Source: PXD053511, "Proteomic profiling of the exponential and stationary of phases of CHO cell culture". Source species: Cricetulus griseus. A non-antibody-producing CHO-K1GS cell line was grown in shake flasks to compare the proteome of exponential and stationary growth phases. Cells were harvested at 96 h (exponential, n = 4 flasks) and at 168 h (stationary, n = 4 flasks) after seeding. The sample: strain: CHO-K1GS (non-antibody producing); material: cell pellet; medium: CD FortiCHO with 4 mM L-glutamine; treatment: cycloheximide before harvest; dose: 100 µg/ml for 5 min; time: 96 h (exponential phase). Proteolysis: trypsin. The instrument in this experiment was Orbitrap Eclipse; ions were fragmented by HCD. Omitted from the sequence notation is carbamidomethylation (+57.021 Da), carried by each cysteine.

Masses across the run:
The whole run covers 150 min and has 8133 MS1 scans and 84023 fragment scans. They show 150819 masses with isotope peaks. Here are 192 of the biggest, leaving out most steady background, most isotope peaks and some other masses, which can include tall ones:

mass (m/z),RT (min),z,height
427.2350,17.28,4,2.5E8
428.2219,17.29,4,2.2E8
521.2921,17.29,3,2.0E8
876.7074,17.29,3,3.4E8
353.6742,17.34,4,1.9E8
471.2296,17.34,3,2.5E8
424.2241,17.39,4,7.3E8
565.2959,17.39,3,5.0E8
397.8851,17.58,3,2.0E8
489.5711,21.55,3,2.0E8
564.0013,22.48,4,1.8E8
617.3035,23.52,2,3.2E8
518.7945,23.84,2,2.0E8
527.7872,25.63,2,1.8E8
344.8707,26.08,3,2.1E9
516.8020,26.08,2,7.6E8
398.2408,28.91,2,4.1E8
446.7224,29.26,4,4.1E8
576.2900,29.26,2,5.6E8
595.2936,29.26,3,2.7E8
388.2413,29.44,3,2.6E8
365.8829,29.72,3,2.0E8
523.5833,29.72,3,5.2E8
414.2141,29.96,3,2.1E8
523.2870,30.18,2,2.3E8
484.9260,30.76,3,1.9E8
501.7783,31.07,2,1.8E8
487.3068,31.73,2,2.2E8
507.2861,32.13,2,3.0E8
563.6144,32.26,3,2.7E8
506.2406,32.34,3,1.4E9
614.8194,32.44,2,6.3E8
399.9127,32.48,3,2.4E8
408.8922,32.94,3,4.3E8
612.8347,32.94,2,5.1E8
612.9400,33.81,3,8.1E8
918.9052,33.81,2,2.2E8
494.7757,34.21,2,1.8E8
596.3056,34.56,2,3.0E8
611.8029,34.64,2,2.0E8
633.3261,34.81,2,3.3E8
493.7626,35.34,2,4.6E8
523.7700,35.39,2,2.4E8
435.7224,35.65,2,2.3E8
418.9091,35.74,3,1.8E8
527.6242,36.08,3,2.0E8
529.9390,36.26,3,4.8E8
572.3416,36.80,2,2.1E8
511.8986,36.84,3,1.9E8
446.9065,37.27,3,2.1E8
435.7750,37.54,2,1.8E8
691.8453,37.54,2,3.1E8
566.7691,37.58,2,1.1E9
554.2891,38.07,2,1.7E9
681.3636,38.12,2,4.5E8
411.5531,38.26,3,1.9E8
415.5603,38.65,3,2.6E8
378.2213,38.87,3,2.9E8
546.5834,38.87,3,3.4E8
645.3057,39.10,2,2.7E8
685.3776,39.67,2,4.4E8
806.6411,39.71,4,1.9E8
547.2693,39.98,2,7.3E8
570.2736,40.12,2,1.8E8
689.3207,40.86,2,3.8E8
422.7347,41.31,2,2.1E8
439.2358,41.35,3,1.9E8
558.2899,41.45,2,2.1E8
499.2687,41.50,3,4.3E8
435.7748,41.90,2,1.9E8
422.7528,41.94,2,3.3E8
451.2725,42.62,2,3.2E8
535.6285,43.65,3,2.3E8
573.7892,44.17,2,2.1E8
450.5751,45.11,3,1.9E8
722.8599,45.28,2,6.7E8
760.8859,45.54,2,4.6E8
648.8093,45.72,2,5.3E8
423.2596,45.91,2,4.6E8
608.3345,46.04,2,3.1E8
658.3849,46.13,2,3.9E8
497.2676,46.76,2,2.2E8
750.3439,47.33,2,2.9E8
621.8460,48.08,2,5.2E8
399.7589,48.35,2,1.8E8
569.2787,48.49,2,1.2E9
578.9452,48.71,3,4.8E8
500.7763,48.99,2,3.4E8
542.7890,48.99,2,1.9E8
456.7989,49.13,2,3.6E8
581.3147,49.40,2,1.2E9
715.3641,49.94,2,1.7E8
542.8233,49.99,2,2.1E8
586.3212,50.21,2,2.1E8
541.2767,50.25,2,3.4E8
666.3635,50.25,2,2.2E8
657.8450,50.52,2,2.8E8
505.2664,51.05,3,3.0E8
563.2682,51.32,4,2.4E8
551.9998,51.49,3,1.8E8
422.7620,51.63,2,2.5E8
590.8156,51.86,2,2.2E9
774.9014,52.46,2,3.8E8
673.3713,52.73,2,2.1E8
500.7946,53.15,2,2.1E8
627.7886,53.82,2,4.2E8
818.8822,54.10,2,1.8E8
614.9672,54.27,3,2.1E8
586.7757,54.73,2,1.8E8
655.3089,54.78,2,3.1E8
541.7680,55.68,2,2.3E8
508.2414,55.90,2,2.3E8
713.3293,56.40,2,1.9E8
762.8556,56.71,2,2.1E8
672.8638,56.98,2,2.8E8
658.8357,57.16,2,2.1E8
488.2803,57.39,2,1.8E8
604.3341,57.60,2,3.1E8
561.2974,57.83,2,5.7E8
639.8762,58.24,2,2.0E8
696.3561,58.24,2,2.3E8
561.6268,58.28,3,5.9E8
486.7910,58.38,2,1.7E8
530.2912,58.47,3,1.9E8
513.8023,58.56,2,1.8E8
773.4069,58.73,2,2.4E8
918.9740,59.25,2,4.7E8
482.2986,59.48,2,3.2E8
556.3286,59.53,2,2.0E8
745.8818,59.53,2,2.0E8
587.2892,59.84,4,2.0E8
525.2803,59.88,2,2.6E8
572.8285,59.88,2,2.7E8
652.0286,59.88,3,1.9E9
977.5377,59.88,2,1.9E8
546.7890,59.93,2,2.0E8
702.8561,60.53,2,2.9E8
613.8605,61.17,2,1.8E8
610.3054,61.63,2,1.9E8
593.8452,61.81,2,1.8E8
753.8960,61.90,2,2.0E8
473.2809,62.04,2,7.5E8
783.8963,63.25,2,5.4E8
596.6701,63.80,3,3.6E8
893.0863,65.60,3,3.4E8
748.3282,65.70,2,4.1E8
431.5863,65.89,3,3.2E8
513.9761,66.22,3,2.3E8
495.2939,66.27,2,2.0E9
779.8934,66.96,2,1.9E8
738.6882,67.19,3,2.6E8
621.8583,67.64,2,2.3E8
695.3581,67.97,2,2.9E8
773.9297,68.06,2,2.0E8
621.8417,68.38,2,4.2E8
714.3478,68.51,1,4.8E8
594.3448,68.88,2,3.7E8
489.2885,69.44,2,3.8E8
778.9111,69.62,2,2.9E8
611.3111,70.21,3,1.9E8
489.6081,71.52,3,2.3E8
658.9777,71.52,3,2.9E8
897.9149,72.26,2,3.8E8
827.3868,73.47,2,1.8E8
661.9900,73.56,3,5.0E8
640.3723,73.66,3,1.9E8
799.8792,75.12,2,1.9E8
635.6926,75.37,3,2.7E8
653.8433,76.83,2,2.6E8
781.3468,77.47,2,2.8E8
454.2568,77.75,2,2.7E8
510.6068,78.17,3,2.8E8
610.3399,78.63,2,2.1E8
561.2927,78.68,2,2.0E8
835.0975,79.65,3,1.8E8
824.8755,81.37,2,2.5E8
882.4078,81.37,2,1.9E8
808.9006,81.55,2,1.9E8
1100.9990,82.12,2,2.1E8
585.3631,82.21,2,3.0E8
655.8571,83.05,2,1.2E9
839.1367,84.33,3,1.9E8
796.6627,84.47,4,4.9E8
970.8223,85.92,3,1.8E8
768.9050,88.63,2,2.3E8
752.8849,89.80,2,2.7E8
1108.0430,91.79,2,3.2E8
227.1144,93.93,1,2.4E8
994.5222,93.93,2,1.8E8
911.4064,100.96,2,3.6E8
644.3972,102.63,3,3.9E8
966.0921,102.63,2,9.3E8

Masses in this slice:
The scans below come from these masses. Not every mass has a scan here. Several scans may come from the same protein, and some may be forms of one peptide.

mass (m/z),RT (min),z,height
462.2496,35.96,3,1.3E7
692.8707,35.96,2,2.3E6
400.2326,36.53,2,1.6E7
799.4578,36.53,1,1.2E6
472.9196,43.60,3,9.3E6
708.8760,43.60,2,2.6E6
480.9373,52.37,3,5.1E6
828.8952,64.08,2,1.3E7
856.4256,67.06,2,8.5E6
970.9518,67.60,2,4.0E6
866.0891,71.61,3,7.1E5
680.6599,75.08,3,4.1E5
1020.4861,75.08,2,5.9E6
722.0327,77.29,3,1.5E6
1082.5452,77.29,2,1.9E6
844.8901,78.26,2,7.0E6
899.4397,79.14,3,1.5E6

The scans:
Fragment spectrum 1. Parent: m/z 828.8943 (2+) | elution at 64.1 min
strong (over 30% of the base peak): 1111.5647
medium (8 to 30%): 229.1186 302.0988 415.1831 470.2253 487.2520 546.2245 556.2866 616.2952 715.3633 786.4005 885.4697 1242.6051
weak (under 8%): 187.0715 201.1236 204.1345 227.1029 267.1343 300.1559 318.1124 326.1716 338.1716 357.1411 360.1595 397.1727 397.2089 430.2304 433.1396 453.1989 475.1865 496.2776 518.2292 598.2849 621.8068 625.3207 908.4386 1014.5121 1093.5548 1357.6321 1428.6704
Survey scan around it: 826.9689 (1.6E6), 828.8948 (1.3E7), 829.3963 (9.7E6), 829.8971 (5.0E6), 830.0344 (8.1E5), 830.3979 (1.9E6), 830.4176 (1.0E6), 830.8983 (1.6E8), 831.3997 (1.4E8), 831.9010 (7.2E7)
Explained peaks: 204.1345 y(2); 430.2304 y(4); 487.2520 y(5); 616.2952 y(6); 715.3633 y(7); 786.4005 y(8); 885.4697 y(9); 1014.5121 y(10); 1111.5647 y(11); 556.2866 y(11)(2+); 1242.6051 y(12); 621.8068 y(12)(2+); 1357.6321 y(13); 1428.6704 y(14); 229.1186 b(2); 300.1559 b(3); 415.1831 b(4); 546.2245 b(5); 470.2253 y(5)-NH3; 598.2849 y(6)-H2O; 1093.5548 y(11)-H2O; 397.1727 b(4)-H2O; 201.1236 a(2); 518.2292 a(5); 187.0715 internal DA; 227.1029 internal PE; 302.0988 internal DAD; 318.1124 internal ADM; 326.1716 internal PEV; 397.2089 internal PEVA; 433.1396 internal DADM; 496.2776 internal PEVAV; 625.3207 internal PEVAVE
Putative peptide: LDADMPEVAVEGPEGK [confident, 99%]

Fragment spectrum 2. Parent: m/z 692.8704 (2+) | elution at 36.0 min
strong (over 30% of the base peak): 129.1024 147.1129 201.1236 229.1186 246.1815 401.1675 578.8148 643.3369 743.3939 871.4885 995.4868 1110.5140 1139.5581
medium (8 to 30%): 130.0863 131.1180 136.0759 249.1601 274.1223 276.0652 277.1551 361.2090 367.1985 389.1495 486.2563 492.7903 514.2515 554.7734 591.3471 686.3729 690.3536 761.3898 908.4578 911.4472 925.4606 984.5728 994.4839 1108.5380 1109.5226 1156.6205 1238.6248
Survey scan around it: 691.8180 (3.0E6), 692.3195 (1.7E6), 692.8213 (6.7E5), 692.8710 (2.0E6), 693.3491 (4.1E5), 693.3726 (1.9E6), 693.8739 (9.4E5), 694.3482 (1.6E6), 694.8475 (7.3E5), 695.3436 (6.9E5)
Explained peaks: 147.1129 y(1); 246.1815 y(2); 361.2090 y(3); 686.3729 y(6); 743.3939 y(7); 871.4885 y(8); 984.5728 y(9); 492.7903 y(9)(2+); 1156.6205 y(11); 578.8148 y(11)(2+); 643.3369 y(12)(2+); 229.1186 b(2); 401.1675 b(4); 514.2515 b(5); 925.4606 b(9); 1139.5581 b(11); 1238.6248 b(12); 129.1024 y(1)-H2O; 130.0863 y(1)-NH3; 201.1236 a(2); 486.2563 a(5)
Putative peptide: VEGDLKGPEVDVK [confident, 99%]
Apparently also in the isolation window: YLAEFATGNDRK/2 at m/z 692.85, with 277.1551 b(2); 690.3536 y(6); 761.3898 y(7); 908.4578 y(8); 1108.5380 y(10)

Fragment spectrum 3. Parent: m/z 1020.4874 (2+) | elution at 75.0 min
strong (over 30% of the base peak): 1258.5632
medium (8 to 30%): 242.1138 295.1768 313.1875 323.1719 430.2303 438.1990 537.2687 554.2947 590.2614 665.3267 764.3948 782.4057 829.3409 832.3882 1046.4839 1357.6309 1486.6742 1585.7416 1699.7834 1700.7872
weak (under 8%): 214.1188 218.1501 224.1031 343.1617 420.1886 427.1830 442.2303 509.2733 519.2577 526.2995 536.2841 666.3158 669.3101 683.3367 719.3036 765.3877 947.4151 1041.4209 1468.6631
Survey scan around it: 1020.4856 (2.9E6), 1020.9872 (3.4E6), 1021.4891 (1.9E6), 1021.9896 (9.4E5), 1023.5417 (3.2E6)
Explained peaks: 218.1501 y(2); 430.2303 y(4); 590.2614 y(5); 719.3036 y(6); 832.3882 y(7); 947.4151 y(8); 1046.4839 y(9); 1258.5632 y(11); 1357.6309 y(12); 1486.6742 y(13); 1585.7416 y(14); 1699.7834 y(15); 242.1138 b(3); 554.2947 b(6); 683.3367 b(7); 782.4057 b(8); 1468.6631 y(13)-H2O; 224.1031 b(3)-H2O; 323.1719 b(4)-H2O; 438.1990 b(5)-NH3; 536.2841 b(6)-H2O; 537.2687 b(6)-NH3; 665.3267 b(7)-H2O; 666.3158 b(7)-NH3; 764.3948 b(8)-H2O; 214.1188 a(3); 526.2995 a(6); 313.1875 internal VNV; 343.1617 internal NVE; 427.1830 internal PDVD; 442.2303 internal VNVE; 669.3101 internal PDVDLE; 1700.7872 y(15) 13C
Putative peptide: GPSVNVEVPDVDLECPDAK [confident, 99%]

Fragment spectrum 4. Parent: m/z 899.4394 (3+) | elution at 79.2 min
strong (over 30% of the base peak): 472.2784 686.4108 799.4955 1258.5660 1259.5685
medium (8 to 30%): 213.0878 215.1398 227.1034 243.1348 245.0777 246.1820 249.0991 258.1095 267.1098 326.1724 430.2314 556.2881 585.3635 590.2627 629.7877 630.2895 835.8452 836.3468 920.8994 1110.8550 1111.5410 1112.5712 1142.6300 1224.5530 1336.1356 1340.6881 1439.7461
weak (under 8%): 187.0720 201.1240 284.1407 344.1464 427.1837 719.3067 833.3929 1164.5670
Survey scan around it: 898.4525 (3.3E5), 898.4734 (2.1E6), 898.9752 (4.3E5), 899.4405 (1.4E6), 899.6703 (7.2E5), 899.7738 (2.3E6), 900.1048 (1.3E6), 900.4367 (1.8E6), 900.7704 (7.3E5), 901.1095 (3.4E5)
Explained peaks: 430.2314 y(4); 590.2627 y(5); 719.3067 y(6); 1258.5660 y(11); 629.7877 y(11)(2+); 243.1348 b(2); 556.2881 b(11)(2+); 201.1240 y(2)-NH3; 215.1398 a(2); 1259.5685 y(11) 13C
Putative peptide: LEGDLKGPSVDVEVPDVDLECPDAK [leaning, 80%]; or ADIEVSGPKVDVEVPDVDLECPDAK [doubtful, 5%]

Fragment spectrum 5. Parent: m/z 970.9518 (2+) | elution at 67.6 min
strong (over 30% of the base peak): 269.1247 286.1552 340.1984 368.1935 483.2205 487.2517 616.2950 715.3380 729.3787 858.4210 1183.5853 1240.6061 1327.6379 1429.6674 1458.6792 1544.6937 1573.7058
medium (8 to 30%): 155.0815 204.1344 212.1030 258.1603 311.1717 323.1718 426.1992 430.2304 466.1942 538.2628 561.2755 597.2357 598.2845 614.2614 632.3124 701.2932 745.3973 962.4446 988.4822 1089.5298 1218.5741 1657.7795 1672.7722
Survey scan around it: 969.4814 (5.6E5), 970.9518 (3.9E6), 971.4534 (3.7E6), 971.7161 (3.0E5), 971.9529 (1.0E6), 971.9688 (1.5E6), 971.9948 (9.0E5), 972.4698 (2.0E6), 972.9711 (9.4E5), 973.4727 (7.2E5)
Explained peaks: 204.1344 y(2); 430.2304 y(4); 487.2517 y(5); 616.2950 y(6); 729.3787 y(7); 858.4210 y(8); 1183.5853 y(11); 1240.6061 y(12); 1327.6379 y(13); 1458.6792 y(14); 1573.7058 y(15); 1672.7722 y(16); 155.0815 b(2); 269.1247 b(3); 368.1935 b(4); 483.2205 b(5); 614.2614 b(6); 701.2932 b(7); 598.2845 y(6)-H2O; 466.1942 b(5)-NH3; 597.2357 b(6)-NH3; 340.1984 a(4); 962.4446 precursor-NH3(2+); 212.1030 internal PN; 311.1717 internal PNV; 426.1992 internal PNVD
Putative peptide: GPNVDMSGPDIEIEGPEGK [confident, 99%]

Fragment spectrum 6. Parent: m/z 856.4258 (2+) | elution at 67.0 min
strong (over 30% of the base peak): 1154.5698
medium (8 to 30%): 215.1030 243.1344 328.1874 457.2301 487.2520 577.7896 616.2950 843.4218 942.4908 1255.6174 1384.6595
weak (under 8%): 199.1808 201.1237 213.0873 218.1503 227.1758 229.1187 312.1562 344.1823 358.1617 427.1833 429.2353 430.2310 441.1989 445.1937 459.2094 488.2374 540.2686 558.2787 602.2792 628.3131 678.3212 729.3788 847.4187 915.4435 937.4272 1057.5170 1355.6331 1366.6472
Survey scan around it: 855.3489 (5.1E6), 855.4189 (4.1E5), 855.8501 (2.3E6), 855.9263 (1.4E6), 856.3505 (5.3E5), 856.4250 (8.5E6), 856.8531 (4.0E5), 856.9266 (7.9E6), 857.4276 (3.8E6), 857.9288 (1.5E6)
Explained peaks: 218.1503 y(2); 430.2310 y(4); 487.2520 y(5); 616.2950 y(6); 729.3788 y(7); 843.4218 y(8); 942.4908 y(9); 1057.5170 y(10); 1154.5698 y(11); 577.7896 y(11)(2+); 1255.6174 y(12); 628.3131 y(12)(2+); 1384.6595 y(13); 215.1030 b(2); 328.1874 b(3); 457.2301 b(4); 558.2787 b(5); 201.1237 y(2)-NH3; 1366.6472 y(13)-H2O; 540.2686 b(5)-H2O; 429.2353 a(4); 847.4187 precursor-H2O(2+); 213.0873 internal PD; 229.1187 internal DI; 243.1344 internal IE; 312.1562 internal PDV; 344.1823 internal IET; 358.1617 internal DIE; 459.2094 internal DIET
Putative peptide: VDIETPDVNIEGPDAK [confident, 99%]
Apparently also in the isolation window: LLEPEDVDVVNPDEK/2 at m/z 855.93, with 227.1758 b(2); 488.2374 y(4); 602.2792 y(5); 915.4435 y(8); 1355.6331 y(12)

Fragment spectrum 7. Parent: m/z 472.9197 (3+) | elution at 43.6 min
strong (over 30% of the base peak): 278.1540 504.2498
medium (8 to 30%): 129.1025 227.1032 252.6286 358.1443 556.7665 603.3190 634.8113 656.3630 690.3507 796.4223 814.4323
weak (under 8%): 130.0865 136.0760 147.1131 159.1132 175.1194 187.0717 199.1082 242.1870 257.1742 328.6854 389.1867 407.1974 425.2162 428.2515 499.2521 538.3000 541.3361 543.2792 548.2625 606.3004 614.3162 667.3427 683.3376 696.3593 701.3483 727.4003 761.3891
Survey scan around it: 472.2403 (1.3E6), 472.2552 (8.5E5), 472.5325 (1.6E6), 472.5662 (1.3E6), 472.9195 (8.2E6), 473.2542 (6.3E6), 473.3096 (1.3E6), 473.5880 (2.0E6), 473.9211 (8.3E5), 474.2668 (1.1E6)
Explained peaks: 147.1131 y(1); 278.1540 y(2); 407.1974 y(3); 504.2498 y(4); 252.6286 y(4)(2+); 603.3190 y(5); 690.3507 y(6); 761.3891 y(7); 242.1870 b(2); 428.2515 b(4); 541.3361 b(5); 656.3630 b(6); 328.6854 b(6)(2+); 727.4003 b(7); 814.4323 b(8); 129.1025 y(1)-H2O; 130.0865 y(1)-NH3; 389.1867 y(3)-H2O; 796.4223 b(8)-H2O; 187.0717 internal GE; 199.1082 internal PE-CO; 227.1032 internal PE; 358.1443 internal PEM
Putative peptide: LKGEIDASVPEMK [confident, 99%]

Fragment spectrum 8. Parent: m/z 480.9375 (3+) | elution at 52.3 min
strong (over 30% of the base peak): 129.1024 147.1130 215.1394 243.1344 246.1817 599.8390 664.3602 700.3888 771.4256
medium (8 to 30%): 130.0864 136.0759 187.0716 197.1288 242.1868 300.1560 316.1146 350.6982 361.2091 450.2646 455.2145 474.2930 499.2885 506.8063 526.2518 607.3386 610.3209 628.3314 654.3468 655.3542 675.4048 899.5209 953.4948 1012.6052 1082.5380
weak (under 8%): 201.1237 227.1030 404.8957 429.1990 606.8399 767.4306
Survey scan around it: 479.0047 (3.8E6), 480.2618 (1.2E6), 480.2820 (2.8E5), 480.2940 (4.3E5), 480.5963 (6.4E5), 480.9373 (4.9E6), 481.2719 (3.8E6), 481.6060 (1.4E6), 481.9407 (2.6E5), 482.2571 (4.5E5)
Explained peaks: 147.1130 y(1); 246.1817 y(2); 361.2091 y(3); 474.2930 y(4); 700.3888 y(6); 350.6982 y(6)(2+); 771.4256 y(7); 899.5209 y(8); 450.2646 y(8)(2+); 1012.6052 y(9); 506.8063 y(9)(2+); 599.8390 y(11)(2+); 664.3602 y(12)(2+); 243.1344 b(2); 300.1560 b(3); 429.1990 b(4); 129.1024 y(1)-H2O; 130.0864 y(1)-NH3; 655.3542 y(12)-H2O(2+); 215.1394 a(2); 187.0716 internal EG; 227.1030 internal PE; 242.1868 internal LK; 316.1146 internal EGE; 455.2145 internal PELD
Putative peptide: LEGELKAPELDVK [confident, 99%]

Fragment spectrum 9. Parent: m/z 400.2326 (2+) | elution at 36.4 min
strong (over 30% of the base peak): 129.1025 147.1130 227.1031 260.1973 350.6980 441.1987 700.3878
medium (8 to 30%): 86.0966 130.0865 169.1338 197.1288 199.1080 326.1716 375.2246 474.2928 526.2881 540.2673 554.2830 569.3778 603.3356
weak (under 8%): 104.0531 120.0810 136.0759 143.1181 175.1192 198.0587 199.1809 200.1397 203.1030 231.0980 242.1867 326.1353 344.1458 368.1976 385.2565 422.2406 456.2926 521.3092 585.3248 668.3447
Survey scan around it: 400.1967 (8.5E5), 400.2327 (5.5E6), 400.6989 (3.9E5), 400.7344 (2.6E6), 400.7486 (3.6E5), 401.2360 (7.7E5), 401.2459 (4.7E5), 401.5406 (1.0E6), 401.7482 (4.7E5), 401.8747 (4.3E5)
Explained peaks: 147.1130 y(1); 260.1973 y(2); 375.2246 y(3); 474.2928 y(4); 603.3356 y(5); 700.3878 y(6); 350.6980 y(6)(2+); 197.1288 b(2); 326.1716 b(3); 540.2673 b(5); 129.1025 y(1)-H2O; 130.0865 y(1)-NH3; 242.1867 y(2)-H2O; 585.3248 y(5)-H2O; 169.1338 a(2); 199.1080 internal PE-CO; 227.1031 internal PE; 326.1353 internal EVD-H2O; 344.1458 internal EVD; 441.1987 internal PEVD; 554.2830 internal PEVDI; 86.0966 imm. L/I
Putative peptide: VPEVDIK [confident, 99%]

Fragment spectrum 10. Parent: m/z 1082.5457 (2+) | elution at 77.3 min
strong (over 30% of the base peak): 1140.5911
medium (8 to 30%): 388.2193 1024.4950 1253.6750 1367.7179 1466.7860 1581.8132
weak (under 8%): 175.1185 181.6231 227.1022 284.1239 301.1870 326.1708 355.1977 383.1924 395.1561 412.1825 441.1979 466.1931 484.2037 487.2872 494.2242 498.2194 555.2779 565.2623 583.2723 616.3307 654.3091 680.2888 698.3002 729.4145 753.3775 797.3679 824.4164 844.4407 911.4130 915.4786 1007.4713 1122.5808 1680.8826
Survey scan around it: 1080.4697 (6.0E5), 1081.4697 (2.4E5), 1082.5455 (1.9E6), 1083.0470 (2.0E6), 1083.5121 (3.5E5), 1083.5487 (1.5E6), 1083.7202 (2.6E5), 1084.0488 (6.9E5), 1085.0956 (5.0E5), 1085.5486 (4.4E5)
Explained peaks: 301.1870 y(3); 388.2193 y(4); 487.2872 y(5); 616.3307 y(6); 729.4145 y(7); 844.4407 y(8); 915.4786 y(9); 1140.5911 y(11); 1253.6750 y(12); 1367.7179 y(13); 1466.7860 y(14); 1581.8132 y(15); 1680.8826 y(16); 484.2037 b(5); 583.2723 b(6); 698.3002 b(7); 797.3679 b(8); 911.4130 b(9); 1024.4950 b(10); 1122.5808 y(11)-H2O; 466.1931 b(5)-H2O; 565.2623 b(6)-H2O; 680.2888 b(7)-H2O; 1007.4713 b(10)-NH3; 555.2779 a(6); 227.1022 internal PE; 284.1239 internal EGP; 326.1708 internal PEV; 383.1924 internal GPEV; 412.1825 internal PQAD; 441.1979 internal PEVD; 654.3091 internal PEVDVN
Putative peptide: AEGPEVDVNLPQADIEVSGPK [confident, 99%]

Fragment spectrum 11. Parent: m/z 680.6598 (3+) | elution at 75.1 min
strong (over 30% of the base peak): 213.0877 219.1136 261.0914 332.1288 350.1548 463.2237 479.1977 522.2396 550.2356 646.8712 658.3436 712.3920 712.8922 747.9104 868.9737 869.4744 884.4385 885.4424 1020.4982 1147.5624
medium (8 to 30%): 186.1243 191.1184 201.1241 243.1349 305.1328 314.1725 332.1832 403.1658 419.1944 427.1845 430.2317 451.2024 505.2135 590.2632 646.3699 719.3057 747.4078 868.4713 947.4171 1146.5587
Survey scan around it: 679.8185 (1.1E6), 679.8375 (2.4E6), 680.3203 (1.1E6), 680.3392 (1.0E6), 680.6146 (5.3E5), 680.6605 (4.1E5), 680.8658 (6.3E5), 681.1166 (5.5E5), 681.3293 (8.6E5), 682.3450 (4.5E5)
Same neutral mass as scan 3, at another charge and at about the same time. The peaks in common include that scan's y(4), y(5), y(6) and y(8).
Explained peaks: 430.2317 y(4); 590.2632 y(5); 719.3057 y(6); 947.4171 y(8); 201.1241 y(2)-NH3
Putative peptide: GPSVNVEVPDVDLECPDAK [tentative, 60%]

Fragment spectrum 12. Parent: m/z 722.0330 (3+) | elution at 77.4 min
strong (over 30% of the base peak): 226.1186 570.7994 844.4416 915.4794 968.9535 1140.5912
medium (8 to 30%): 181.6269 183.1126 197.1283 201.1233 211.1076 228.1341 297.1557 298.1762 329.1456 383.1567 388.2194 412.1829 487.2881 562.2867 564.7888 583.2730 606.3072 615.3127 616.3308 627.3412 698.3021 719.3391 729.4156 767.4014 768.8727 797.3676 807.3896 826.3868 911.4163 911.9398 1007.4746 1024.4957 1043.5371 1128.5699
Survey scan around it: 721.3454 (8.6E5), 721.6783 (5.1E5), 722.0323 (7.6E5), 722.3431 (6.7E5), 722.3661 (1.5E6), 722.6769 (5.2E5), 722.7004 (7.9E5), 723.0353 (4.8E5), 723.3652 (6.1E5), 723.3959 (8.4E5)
The same neutral mass as scan 10, in a different charge state and at about the same time. Shared peaks include that scan's b(10), y(4), y(5), y(6), y(7), y(8), y(9) and y(11).
Explained peaks: 388.2194 y(4); 487.2881 y(5); 616.3308 y(6); 729.4156 y(7); 844.4416 y(8); 915.4794 y(9); 1043.5371 y(10); 1140.5912 y(11); 570.7994 y(11)(2+); 627.3412 y(12)(2+); 583.2730 b(6); 698.3021 b(7); 797.3676 b(8); 911.4163 b(9); 1024.4957 b(10); 562.2867 y(11)-NH3(2+); 1007.4746 b(10)-NH3; 226.1186 internal PQ; 228.1341 internal NL; 297.1557 internal PQA; 329.1456 internal DVN; 412.1829 internal PQAD
Putative peptide: AEGPEVDVNLPQADIEVSGPK [confident, 99%]

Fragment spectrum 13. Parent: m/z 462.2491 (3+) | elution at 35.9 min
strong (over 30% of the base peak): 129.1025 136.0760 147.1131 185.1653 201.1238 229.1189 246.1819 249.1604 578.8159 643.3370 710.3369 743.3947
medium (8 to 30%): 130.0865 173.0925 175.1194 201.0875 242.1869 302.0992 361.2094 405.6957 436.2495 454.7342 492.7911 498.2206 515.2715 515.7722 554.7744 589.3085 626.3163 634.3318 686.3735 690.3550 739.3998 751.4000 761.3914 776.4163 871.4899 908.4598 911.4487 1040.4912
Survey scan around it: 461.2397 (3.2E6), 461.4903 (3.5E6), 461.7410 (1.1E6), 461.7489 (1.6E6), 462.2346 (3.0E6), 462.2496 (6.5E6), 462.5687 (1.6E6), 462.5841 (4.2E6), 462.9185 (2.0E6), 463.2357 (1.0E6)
Same neutral mass as scan 2, at another charge and at about the same time. Recurring here: that scan's y(2), y(3), y(6), y(7), y(8), y(9)(2+), y(11)(2+) and y(12)(2+).
Explained peaks: 147.1131 y(1); 246.1819 y(2); 361.2094 y(3); 686.3735 y(6); 743.3947 y(7); 871.4899 y(8); 436.2495 y(8)(2+); 492.7911 y(9)(2+); 578.8159 y(11)(2+); 643.3370 y(12)(2+); 229.1189 b(2); 129.1025 y(1)-H2O; 130.0865 y(1)-NH3; 634.3318 y(12)-H2O(2+); 201.1238 a(2); 242.1869 internal LK; 302.0992 internal EGD
Putative peptide: VEGDLKGPEVDVK [confident, 99%]
Apparently also in the isolation window: YLAEFATGNDRK/3 at m/z 462.23, with 589.3085 y(5); 690.3550 y(6); 761.3914 y(7); 908.4598 y(8)

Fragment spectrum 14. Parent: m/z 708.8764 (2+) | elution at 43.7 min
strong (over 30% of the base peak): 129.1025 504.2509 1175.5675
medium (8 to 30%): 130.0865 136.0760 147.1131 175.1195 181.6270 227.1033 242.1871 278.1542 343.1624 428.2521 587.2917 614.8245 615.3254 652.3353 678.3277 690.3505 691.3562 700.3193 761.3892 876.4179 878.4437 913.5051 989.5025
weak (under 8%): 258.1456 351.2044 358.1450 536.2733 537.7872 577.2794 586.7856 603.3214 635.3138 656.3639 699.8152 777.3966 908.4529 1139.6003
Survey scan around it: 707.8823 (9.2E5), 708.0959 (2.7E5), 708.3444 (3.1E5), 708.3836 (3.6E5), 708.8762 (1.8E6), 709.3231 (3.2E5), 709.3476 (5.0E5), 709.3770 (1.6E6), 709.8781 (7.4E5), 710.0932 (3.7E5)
Same neutral mass as scan 7, in a different charge state and at about the same time. The peaks in common include scan 7's b(4), b(6), y(1), y(2), y(4), y(5), y(6) and y(7).
Explained peaks: 147.1131 y(1); 278.1542 y(2); 504.2509 y(4); 603.3214 y(5); 690.3505 y(6); 761.3892 y(7); 876.4179 y(8); 989.5025 y(9); 1175.5675 y(11); 652.3353 y(12)(2+); 242.1871 b(2); 428.2521 b(4); 656.3639 b(6); 913.5051 b(9); 1139.6003 b(11); 129.1025 y(1)-H2O; 130.0865 y(1)-NH3; 227.1033 internal PE; 258.1456 internal ASV; 358.1450 internal PEM
Putative peptide: LKGEIDASVPEMK [confident, 99%]

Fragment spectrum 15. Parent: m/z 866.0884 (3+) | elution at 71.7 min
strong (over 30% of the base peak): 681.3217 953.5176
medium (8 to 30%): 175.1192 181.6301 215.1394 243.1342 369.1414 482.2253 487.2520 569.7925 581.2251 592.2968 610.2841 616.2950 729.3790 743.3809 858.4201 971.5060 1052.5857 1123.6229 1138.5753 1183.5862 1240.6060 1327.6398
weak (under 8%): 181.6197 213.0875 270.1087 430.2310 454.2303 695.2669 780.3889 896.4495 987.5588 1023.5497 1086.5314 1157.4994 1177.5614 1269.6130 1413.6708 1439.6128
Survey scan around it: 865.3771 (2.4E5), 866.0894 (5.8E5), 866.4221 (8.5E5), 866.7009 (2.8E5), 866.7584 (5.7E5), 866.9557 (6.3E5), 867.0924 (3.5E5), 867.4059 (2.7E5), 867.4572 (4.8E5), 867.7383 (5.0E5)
Compared with scan 5, this peptide measures about 655.35 Da heavier. Shared peaks include scan 5's y(4), y(5), y(6), y(7), y(8), y(11), y(12) and y(13). Moved by the same mass: that scan's b(4) to 1023.5497 (b(10) here), b(5) to 1138.5753 (b(11) here), b(6) to 1269.6130 (b(12) here).
Explained peaks: 430.2310 y(4); 487.2520 y(5); 616.2950 y(6); 729.3790 y(7); 858.4201 y(8); 971.5060 y(9); 1086.5314 y(10); 1183.5862 y(11); 592.2968 y(11)(2+); 1240.6060 y(12); 1327.6398 y(13); 1177.5614 y(23)(2+); 243.1342 b(2); 1023.5497 b(10); 1138.5753 b(11); 569.7925 b(11)(2+); 1269.6130 b(12); 1413.6708 b(14); 454.2303 b(9)-NH3(2+); 215.1394 a(2); 213.0875 internal PD; 270.1087 internal GPD
Putative peptide: LEGDLKGPNVDMSGPDIEIEGPEGK [confident, 99%]

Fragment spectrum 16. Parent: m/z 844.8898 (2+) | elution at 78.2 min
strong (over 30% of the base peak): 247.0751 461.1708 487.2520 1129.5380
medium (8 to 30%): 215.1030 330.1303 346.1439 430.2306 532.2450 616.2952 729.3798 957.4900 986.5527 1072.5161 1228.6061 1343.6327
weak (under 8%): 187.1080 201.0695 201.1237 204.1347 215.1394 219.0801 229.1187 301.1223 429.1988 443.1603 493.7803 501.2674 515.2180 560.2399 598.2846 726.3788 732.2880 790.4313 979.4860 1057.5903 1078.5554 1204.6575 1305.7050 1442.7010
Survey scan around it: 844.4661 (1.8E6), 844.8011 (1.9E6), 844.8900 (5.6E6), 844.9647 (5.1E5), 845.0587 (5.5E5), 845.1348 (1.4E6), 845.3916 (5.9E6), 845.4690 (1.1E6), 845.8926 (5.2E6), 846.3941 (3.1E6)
Explained peaks: 204.1347 y(2); 430.2306 y(4); 487.2520 y(5); 616.2952 y(6); 729.3798 y(7); 957.4900 y(9); 1072.5161 y(10); 1129.5380 y(11); 1228.6061 y(12); 1343.6327 y(13); 1442.7010 y(14); 247.0751 b(2); 346.1439 b(3); 461.1708 b(4); 560.2399 b(5); 732.2880 b(7); 187.1080 y(2)-NH3; 598.2846 y(6)-H2O; 443.1603 b(4)-H2O; 219.0801 a(2); 532.2450 a(5); 215.1030 internal DV; 330.1303 internal DVD; 429.1988 internal DVDV
Putative peptide: MDVDVGDIDIEGPEGK [confident, 99%]
Apparently also in the isolation window: VETGVLKPGM(ox)VVTFAPVNVTTEVK/3 at m/z 844.47, with 229.1187 b(2); 790.4313 y(7); 986.5527 y(9); 1057.5903 y(10); 1204.6575 y(11); 1305.7050 y(12)

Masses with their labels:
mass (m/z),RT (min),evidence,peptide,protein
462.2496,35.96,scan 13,VEGDLKGPEVDVK,Ahnak
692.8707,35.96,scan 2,VEGDLKGPEVDVK,Ahnak
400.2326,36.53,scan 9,VPEVDIK,Ahnak
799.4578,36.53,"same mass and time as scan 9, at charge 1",VPEVDIK,Ahnak
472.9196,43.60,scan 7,LKGEIDASVPEMK,Ahnak
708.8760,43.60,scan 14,LKGEIDASVPEMK,Ahnak
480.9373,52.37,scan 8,LEGELKAPELDVK,Ahnak
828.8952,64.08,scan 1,LDADMPEVAVEGPEGK,Ahnak
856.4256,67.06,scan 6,VDIETPDVNIEGPDAK,Ahnak
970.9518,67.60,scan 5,GPNVDMSGPDIEIEGPEGK,Ahnak
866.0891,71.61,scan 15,LEGDLKGPNVDMSGPDIEIEGPEGK,Ahnak
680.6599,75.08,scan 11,GPSVNVEVPDVDLECPDAK (uncertain),"Ahnak, if the peptide is right"
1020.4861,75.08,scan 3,GPSVNVEVPDVDLECPDAK,Ahnak
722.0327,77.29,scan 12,AEGPEVDVNLPQADIEVSGPK,Ahnak
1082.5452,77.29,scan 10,AEGPEVDVNLPQADIEVSGPK,Ahnak
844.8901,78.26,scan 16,MDVDVGDIDIEGPEGK,Ahnak
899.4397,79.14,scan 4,LEGDLKGPSVDVEVPDVDLECPDAK (uncertain),-

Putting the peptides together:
- Scans 1, 2, 3, 5, 6, 7, 8, 9, 10, 12, 13, 14, 15 and 16: 11 peptides of Neuroblast differentiation-associated protein AHNAK isoform X20 (Ahnak, A0A9J7GVT0). These scans cover residues 1728-1740, 1744-1759, 1808-1814, 1872-1887, 1919-1931, 2010-2028, 2266-2278, 2282-2297, 2340-2364 and 2454-2474 of its 5551 residues. Scan 11 may belong here too.